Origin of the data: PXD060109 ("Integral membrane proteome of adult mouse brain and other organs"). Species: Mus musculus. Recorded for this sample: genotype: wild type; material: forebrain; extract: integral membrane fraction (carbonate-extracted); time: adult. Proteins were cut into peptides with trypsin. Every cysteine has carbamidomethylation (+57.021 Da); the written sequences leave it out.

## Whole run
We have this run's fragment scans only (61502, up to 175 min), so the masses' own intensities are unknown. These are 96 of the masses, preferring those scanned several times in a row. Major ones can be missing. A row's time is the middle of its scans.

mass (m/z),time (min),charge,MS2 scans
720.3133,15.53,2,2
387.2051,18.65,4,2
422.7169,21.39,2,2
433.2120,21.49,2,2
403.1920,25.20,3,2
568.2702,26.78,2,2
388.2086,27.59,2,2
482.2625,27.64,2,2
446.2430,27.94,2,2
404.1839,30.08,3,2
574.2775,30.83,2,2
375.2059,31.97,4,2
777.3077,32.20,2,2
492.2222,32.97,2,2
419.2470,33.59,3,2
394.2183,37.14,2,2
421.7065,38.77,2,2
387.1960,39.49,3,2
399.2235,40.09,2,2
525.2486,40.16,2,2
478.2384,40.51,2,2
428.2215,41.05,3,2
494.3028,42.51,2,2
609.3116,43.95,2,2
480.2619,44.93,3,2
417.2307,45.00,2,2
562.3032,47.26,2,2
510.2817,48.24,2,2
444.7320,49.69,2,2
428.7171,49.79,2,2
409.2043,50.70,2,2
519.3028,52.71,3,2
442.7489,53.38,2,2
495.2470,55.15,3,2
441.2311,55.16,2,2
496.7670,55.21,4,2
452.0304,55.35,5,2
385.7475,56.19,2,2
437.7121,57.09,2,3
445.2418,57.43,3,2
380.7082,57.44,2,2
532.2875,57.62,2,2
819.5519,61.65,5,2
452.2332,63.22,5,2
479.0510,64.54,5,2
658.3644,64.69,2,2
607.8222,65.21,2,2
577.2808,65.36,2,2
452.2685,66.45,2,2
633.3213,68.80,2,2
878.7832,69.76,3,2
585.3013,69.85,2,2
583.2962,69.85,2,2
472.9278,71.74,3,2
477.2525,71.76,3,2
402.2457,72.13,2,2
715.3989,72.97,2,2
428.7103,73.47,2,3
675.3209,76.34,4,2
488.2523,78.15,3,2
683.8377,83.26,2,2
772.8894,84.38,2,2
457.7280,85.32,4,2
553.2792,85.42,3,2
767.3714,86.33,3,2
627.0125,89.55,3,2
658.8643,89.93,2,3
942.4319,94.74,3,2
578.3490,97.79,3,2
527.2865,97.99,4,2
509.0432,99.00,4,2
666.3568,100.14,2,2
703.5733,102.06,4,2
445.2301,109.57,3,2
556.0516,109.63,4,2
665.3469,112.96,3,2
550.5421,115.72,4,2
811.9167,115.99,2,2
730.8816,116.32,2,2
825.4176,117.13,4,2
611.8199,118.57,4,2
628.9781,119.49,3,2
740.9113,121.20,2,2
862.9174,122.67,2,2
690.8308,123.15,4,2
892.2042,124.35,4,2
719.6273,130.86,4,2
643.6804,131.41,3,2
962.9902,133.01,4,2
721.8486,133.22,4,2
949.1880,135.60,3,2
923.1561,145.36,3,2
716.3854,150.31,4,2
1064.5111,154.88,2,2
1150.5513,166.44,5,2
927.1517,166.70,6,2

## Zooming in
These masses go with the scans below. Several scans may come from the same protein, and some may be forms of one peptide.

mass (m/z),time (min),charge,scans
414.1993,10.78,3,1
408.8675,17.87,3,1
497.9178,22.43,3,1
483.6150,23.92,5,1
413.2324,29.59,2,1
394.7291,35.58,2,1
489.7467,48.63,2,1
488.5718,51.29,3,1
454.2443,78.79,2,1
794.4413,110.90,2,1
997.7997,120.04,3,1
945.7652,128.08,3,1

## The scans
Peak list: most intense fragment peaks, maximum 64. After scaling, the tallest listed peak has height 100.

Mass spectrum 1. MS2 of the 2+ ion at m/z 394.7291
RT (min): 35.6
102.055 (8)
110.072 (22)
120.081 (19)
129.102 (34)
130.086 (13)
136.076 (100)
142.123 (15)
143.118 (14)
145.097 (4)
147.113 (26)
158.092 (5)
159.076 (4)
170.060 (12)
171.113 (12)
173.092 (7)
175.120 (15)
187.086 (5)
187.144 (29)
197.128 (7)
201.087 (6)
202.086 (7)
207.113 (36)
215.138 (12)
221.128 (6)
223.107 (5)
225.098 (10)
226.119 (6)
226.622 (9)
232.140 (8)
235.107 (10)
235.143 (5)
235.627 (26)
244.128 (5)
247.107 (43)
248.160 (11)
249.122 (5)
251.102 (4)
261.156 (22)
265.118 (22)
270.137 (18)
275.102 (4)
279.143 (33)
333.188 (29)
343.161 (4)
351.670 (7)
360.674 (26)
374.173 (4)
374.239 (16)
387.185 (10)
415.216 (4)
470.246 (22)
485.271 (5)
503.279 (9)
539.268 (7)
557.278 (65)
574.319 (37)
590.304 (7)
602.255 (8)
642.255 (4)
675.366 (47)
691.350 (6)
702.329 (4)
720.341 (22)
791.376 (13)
Peak identities: 147.113 -> y1, 261.156 -> y2, 374.239 -> y3, 503.279 -> y4, 574.319 -> y5, 675.366 -> y6, 215.138 -> b2, 415.216 -> b4, 129.102 -> y1-18, 130.086 -> y1-17, 244.128 -> y2-17, 485.271 -> y4-18, 197.128 -> b2-18, 187.144 -> a2, 102.055 -> immonium E
Candidate sequences:
1. ITAELNK	99%
Likely interfering peptide: EYVAYSHTGR (3+), giving 175.120 -> y1, 232.140 -> y2, 333.188 -> y3, 470.246 -> y4, 557.278 -> y5, 720.341 -> y6, 791.376 -> y7

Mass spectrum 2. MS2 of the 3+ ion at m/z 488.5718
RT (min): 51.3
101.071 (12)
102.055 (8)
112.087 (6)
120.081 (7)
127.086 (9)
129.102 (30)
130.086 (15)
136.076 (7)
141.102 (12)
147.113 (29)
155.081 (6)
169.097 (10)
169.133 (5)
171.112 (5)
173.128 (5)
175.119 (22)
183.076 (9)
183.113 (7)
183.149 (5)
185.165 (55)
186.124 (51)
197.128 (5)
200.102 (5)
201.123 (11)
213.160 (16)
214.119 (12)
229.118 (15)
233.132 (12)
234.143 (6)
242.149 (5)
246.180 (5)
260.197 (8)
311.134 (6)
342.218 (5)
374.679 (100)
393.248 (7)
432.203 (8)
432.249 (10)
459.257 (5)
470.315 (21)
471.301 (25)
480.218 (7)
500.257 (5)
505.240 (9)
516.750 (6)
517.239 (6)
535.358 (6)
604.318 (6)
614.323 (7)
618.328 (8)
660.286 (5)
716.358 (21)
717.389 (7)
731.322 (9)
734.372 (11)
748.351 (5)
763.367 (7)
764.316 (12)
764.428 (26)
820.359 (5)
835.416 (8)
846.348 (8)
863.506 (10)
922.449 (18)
Peak identities: 147.113 -> y1, 246.180 -> y2, 173.128 -> y3(2+), 734.372 -> y6, 835.416 -> y7, 922.449 -> y8, 214.119 -> b2, 129.102 -> y1-18, 130.086 -> y1-17, 459.257 -> y4-17, 716.358 -> y6-18, 516.750 -> y9-18(2+), 517.239 -> y9-17(2+), 186.124 -> a2, 101.071 -> immonium Q, 102.055 -> immonium E
Candidate sequences:
1. NVEAQSTEEMVVK	75%

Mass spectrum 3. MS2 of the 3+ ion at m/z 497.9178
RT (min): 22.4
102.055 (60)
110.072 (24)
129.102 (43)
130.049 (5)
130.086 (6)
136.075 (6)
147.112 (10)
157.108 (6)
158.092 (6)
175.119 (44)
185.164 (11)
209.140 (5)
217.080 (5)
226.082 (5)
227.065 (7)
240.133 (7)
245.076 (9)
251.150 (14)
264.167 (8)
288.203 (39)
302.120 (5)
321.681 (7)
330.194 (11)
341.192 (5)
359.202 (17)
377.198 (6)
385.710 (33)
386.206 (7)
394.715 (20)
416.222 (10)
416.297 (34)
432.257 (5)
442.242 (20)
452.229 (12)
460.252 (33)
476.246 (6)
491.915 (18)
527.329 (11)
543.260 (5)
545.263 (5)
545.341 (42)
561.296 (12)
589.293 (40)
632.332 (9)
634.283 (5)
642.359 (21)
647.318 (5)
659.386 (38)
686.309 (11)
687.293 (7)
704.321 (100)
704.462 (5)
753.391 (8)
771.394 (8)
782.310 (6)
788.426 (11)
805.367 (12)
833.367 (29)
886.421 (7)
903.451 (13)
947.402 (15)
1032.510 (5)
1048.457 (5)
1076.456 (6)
Peak identities: 175.119 -> y1, 288.203 -> y2, 416.297 -> y3, 545.341 -> y4, 659.386 -> y5, 330.194 -> y5(2+), 788.426 -> y6, 394.715 -> y6(2+), 903.451 -> y7, 452.229 -> y7(2+), 1032.510 -> y8, 359.202 -> b3, 460.252 -> b4, 589.293 -> b5, 704.321 -> b6, 833.367 -> b7, 947.402 -> b8, 1076.456 -> b9, 157.108 -> y1-18, 158.092 -> y1-17, 527.329 -> y4-18, 264.167 -> y4-18(2+), 642.359 -> y5-17, 321.681 -> y5-17(2+), 771.394 -> y6-17, 385.710 -> y6-18(2+), 386.206 -> y6-17(2+), 886.421 -> y7-17, 341.192 -> b3-18, 442.242 -> b4-18, 686.309 -> b6-18, 687.293 -> b6-17, 432.257 -> a4, 561.296 -> a5, 805.367 -> a7, 1048.457 -> a9, 491.915 -> precursor-18(3+), 217.080 -> int(ED-28), 227.065 -> int(ED-18), 245.076 -> int(ED), 102.055 -> immonium E
Candidate sequences:
1. RTTTEDENEKLR	99%

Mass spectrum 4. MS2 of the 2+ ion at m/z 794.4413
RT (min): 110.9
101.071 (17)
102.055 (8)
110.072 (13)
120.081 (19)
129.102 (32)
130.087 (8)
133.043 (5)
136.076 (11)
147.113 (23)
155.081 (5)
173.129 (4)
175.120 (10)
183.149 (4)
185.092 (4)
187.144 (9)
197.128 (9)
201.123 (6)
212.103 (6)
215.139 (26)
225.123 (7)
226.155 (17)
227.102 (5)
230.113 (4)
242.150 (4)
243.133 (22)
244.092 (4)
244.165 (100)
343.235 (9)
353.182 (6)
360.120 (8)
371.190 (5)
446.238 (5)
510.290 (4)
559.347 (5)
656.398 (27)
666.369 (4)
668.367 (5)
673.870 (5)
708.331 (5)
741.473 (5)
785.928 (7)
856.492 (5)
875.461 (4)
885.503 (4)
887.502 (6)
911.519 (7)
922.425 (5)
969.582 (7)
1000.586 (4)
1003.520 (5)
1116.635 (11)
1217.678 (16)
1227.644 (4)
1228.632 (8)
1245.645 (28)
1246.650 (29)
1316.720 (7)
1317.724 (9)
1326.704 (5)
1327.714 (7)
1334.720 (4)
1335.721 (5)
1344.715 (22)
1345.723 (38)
Peak identities: 147.113 -> y1, 244.165 -> y2, 343.235 -> y3, 741.473 -> y6, 856.492 -> y7, 969.582 -> y8, 1116.635 -> y9, 1217.678 -> y10, 1345.723 -> y11, 243.133 -> b2, 371.190 -> b3, 1003.520 -> b8, 1245.645 -> b10, 1344.715 -> b11, 129.102 -> y1-18, 130.087 -> y1-17, 226.155 -> y2-18, 225.123 -> b2-18, 353.182 -> b3-18, 1227.644 -> b10-18, 1228.632 -> b10-17, 1326.704 -> b11-18, 1327.714 -> b11-17, 102.055 -> a1, 215.139 -> a2, 1316.720 -> a11, 785.928 -> precursor-17(2+), 197.128 -> int(VP), 212.103 -> int(QT-18), 230.113 -> int(QT), 242.150 -> int(LQ), 101.071 -> immonium Q, 120.081 -> immonium F, 1246.650 -> b10 isotope, 1317.724 -> a11 isotope
Candidate sequences:
1. ELQTFIDRLEVPK	99%

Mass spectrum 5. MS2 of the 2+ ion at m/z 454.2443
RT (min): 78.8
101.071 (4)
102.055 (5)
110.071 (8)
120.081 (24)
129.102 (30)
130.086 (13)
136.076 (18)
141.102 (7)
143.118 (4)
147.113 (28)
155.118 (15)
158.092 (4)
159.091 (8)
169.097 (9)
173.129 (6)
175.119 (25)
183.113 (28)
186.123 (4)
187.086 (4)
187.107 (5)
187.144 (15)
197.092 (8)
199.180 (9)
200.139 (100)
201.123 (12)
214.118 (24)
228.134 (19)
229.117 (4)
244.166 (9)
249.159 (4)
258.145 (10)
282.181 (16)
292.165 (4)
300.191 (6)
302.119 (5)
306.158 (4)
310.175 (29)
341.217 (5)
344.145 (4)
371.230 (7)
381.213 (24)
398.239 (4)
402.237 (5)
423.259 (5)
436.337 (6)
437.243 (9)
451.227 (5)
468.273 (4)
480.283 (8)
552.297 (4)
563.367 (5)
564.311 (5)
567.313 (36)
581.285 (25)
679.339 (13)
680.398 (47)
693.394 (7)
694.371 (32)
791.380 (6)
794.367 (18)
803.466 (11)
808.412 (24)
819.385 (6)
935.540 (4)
Peak identities: 175.119 -> y1, 306.158 -> y2, 581.285 -> y4, 694.371 -> y5, 808.412 -> y6, 214.118 -> b2, 158.092 -> y1-17, 791.380 -> y6-17, 197.092 -> b2-17, 310.175 -> b3-17, 186.123 -> a2, 101.071 -> immonium Q, 120.081 -> immonium F
Candidate sequences:
1. VNIQFMR	98%

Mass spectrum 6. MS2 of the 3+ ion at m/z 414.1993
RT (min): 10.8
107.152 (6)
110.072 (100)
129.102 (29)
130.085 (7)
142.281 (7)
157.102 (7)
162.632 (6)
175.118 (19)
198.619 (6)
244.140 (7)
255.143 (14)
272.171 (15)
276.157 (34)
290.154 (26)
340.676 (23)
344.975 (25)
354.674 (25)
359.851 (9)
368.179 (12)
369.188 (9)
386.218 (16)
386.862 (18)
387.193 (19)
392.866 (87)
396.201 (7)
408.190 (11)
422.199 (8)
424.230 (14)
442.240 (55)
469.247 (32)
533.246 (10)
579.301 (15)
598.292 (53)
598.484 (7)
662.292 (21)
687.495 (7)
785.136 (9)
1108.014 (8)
Peak identities: 175.118 -> y1, 272.171 -> y2, 386.218 -> y3, 533.246 -> y4, 662.292 -> y5, 244.140 -> b2, 442.240 -> b4, 579.301 -> b5, 290.154 -> b5(2+), 354.674 -> b6(2+), 255.143 -> y2-17, 369.188 -> y3-17, 469.247 -> y4-64, 598.292 -> y5-64, 424.230 -> b4-18, 392.866 -> precursor-64(3+), 110.072 -> immonium H
Candidate sequences:
1. RSPTHEM[Oxidation]NPR	99%

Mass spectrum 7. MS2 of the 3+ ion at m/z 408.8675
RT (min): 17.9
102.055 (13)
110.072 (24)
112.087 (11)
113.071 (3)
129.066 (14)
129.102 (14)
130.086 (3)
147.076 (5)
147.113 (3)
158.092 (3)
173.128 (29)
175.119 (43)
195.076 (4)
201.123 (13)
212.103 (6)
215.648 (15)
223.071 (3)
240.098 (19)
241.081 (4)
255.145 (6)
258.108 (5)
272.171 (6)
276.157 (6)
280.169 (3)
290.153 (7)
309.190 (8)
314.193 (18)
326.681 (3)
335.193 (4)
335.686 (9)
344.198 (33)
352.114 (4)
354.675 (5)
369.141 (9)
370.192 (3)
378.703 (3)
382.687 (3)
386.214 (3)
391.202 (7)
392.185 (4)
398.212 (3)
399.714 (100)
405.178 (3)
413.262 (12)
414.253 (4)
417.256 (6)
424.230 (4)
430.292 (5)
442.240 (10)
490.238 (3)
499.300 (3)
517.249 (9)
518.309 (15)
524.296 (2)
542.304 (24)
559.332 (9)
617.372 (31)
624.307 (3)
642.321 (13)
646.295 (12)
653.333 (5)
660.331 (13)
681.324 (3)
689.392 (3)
Relative to scan 6, this peptide measures about 16.00 Da lighter. Recurring here: that scan's b4, b5(2+), b6(2+), y1, y2 and y3. Moved by the same mass: that scan's y4 to 517.249, y5 to 646.295.
Peak identities: 175.119 -> y1, 272.171 -> y2, 386.214 -> y3, 517.249 -> y4, 646.295 -> y5, 392.185 -> y6(2+), 442.240 -> b4, 290.153 -> b5(2+), 354.675 -> b6(2+), 158.092 -> y1-17, 255.145 -> y2-17, 424.230 -> b4-18, 102.055 -> immonium E, 110.072 -> immonium H, 112.087 -> immonium R-17
Candidate sequences:
1. RSPTHEMNPR	99%

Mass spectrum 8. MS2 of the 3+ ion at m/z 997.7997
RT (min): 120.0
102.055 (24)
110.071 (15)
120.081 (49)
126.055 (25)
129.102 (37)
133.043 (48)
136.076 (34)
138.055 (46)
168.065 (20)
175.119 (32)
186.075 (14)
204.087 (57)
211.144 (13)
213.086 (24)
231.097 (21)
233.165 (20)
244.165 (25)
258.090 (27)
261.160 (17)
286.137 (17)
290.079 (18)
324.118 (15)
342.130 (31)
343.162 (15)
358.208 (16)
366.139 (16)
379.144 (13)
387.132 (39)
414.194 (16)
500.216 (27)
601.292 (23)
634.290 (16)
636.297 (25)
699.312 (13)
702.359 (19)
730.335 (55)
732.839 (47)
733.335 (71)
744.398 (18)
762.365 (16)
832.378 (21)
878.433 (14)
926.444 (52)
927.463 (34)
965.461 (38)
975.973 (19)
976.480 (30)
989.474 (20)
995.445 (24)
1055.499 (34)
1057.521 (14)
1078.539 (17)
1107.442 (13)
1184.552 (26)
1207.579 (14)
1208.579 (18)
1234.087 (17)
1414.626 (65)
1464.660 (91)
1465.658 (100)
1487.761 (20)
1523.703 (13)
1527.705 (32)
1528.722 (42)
Peak identities: 244.165 -> y2, 358.208 -> y3, 636.297 -> y5, 878.433 -> y7, 965.461 -> y8, 1078.539 -> y9, 1207.579 -> y10, 1464.660 -> y12, 732.839 -> y12(2+), 601.292 -> b5, 730.335 -> b6, 414.194 -> b7(2+), 926.444 -> b8, 1055.499 -> b9, 1184.552 -> b10, 1414.626 -> b12, 1527.705 -> b13, 129.102 -> y1-18, 634.290 -> b11-18(2+), 699.312 -> b12-17(2+), 324.118 -> int(DEP-18), 342.130 -> int(DEP), 387.132 -> int(PCE), 500.216 -> int(EIPC), 102.055 -> immonium E, 133.043 -> immonium C(cam), 136.076 -> immonium Y, 733.335 -> y12(2+) isotope, 1208.579 -> y10 isotope, 1465.658 -> y12 isotope
Candidate sequences:
1. RTIDDEPVEETEIPCEISELYDNPK	99%

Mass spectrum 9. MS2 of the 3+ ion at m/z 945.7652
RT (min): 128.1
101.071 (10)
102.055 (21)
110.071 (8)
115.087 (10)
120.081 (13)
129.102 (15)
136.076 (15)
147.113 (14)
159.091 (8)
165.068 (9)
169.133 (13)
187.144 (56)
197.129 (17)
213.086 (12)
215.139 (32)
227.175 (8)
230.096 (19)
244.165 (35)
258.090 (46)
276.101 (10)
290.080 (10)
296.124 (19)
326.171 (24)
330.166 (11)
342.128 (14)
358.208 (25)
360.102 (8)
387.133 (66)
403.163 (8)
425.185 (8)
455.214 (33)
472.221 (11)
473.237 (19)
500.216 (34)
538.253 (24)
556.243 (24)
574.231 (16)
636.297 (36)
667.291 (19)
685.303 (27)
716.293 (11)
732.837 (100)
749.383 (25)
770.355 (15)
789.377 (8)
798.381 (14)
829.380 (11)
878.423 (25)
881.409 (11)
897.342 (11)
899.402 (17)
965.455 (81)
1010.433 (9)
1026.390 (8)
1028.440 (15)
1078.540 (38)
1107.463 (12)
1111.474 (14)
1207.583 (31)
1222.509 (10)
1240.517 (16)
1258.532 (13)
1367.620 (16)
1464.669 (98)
Compared with scan 8, this peptide measures about 156.10 Da lighter. Recurring here: that scan's y3, y5, y7, y8, y9, y10, y12 and y12(2+). Shifted by that mass: scan 8's b6 to 574.231 (b5 here), b8 to 770.355 (b7 here), b9 to 899.402 (b8 here), b10 to 1028.440 (b9 here), b12 to 1258.532 (b11 here).
Peak identities: 147.113 -> y1, 244.165 -> y2, 358.208 -> y3, 473.237 -> y4, 636.297 -> y5, 749.383 -> y6, 878.423 -> y7, 965.455 -> y8, 1078.540 -> y9, 1207.583 -> y10, 1367.620 -> y11, 1464.669 -> y12, 732.837 -> y12(2+), 789.377 -> y13(2+), 215.139 -> b2, 330.166 -> b3, 574.231 -> b5, 770.355 -> b7, 899.402 -> b8, 1028.440 -> b9, 1258.532 -> b11, 129.102 -> y1-18, 197.129 -> b2-18, 1010.433 -> b9-18, 1111.474 -> b10-18, 1240.517 -> b11-18, 187.144 -> a2, 230.096 -> int(PC-28), 258.090 -> int(PC), 290.080 -> int(CE), 326.171 -> int(EPV), 342.128 -> int(DEP), 360.102 -> int(DDE), 387.133 -> int(PCE), 403.163 -> int(CEI), 455.214 -> int(EPVE), 500.216 -> int(EIPC), 685.303 -> int(PVEETE), 716.293 -> int(PCEISE), 102.055 -> immonium E, 136.076 -> immonium Y
Candidate sequences:
1. TIDDEPVEETEIPCEISELYDNPK	99%

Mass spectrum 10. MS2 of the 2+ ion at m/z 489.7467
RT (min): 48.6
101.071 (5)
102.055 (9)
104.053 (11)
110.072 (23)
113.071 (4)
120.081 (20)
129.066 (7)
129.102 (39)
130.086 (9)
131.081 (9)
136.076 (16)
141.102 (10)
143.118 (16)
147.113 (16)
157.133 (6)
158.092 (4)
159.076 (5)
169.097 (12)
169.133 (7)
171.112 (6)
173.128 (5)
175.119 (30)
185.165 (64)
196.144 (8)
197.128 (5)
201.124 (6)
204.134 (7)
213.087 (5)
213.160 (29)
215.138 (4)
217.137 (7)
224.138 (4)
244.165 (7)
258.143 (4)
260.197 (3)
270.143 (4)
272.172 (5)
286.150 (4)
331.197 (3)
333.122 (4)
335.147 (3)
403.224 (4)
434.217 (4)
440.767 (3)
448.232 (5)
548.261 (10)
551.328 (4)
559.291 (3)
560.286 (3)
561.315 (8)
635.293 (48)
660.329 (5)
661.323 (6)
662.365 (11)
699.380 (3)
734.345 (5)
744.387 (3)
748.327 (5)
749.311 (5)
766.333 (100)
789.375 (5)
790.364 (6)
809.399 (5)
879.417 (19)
Peak identities: 175.119 -> y1, 434.217 -> y3, 548.261 -> y4, 635.293 -> y5, 766.333 -> y6, 879.417 -> y7, 213.160 -> b2, 158.092 -> y1-17, 286.150 -> y2-17, 748.327 -> y6-18, 749.311 -> y6-17, 185.165 -> a2, 333.122 -> int(MSN), 101.071 -> immonium Q, 104.053 -> immonium M
Candidate sequences:
1. VLMSNMQR	99%

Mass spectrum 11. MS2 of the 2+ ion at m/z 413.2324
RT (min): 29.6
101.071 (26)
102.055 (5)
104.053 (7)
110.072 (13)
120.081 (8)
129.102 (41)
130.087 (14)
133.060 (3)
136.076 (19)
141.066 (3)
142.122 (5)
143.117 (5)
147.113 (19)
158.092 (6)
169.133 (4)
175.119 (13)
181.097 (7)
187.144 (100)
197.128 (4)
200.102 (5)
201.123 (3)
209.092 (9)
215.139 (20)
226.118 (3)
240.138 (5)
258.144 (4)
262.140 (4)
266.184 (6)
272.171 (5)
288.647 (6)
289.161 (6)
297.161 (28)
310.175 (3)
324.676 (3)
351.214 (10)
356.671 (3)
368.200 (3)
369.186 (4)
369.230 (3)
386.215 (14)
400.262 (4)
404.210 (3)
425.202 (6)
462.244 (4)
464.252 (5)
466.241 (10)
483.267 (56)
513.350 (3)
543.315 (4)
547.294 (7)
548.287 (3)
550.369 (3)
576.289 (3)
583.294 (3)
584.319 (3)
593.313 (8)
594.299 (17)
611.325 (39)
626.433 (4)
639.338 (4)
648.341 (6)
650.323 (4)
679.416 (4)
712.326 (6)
Peak identities: 133.060 -> y1, 289.161 -> y2, 386.215 -> y3, 483.267 -> y4, 611.325 -> y5, 215.139 -> b2, 368.200 -> y3-18, 369.186 -> y3-17, 466.241 -> y4-17, 594.299 -> y5-17, 197.128 -> b2-18, 187.144 -> a2, 226.118 -> int(QP), 351.214 -> int(PPR), 101.071 -> immonium Q
Candidate sequences:
1. TIQPPRN	99%

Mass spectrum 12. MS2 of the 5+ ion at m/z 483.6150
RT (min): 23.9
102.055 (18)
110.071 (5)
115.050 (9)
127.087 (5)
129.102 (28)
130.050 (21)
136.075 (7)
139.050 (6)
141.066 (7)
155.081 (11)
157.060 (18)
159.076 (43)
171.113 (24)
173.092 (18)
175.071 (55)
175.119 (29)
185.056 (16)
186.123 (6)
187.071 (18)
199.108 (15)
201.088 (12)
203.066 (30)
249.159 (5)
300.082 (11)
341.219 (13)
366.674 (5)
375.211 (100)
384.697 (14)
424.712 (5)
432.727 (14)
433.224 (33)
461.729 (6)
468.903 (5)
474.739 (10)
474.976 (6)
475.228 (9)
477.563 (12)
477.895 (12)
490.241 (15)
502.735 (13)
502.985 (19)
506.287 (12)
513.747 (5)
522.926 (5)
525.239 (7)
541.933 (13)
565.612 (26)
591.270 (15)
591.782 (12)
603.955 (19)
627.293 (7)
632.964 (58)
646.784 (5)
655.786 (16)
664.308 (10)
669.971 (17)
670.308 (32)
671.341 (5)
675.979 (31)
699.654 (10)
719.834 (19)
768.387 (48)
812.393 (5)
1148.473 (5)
Peak identities: 175.119 -> y1, 506.287 -> y4, 375.211 -> y6(2+), 432.727 -> y7(2+), 490.241 -> y8(2+), 591.270 -> y10(2+), 655.786 -> y11(2+), 719.834 -> y12(2+), 522.926 -> y13(3+), 812.393 -> y14(2+), 541.933 -> y14(3+), 565.612 -> y15(3+), 603.955 -> y16(3+), 632.964 -> y17(3+), 675.979 -> y18(3+), 699.654 -> y19(3+), 203.066 -> b2, 646.784 -> y11-18(2+), 185.056 -> b2-18, 300.082 -> b3-18, 175.071 -> a2, 159.076 -> int(DA-28), 173.092 -> int(AE-28), 186.123 -> int(GK), 187.071 -> int(DA), 201.088 -> int(AE), 102.055 -> immonium E, 110.071 -> immonium H
Candidate sequences:
1. DSDAESDAGKKESDDDSRPPHR	99%

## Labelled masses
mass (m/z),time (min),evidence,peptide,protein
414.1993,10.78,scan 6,RSPTHEM[Oxidation]NPR,Opalin
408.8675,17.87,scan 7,RSPTHEMNPR,Opalin
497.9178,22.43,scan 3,RTTTEDENEKLR,Mtcl3
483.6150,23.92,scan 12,DSDAESDAGKKESDDDSRPPHR,Mtcl3
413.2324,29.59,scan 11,TIQPPRN,Cd47
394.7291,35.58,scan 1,ITAELNK,Mtcl3
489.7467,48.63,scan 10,VLMSNMQR,Mtcl3
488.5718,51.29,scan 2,NVEAQSTEEMVVK (uncertain),-
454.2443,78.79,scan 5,VNIQFMR,Rab11fip2
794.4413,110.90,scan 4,ELQTFIDRLEVPK,Mtcl3
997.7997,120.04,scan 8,RTIDDEPVEETEIPCEISELYDNPK,Opalin
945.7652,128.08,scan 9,TIDDEPVEETEIPCEISELYDNPK,Opalin

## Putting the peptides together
- Scans 1, 3, 4, 10 and 12: 5 peptides of Microtubule cross-linking factor 3 (Mtcl3, Q6NZL0). These scans cover residues 460-471, 671-677, 726-733, 748-769 and 882-894 of its 945 residues.
- Scans 6, 7, 8 and 9: 3 peptides of Opalin (Opalin, Q7M750). These scans cover residues 58-82 and 89-98 of its 143 residues.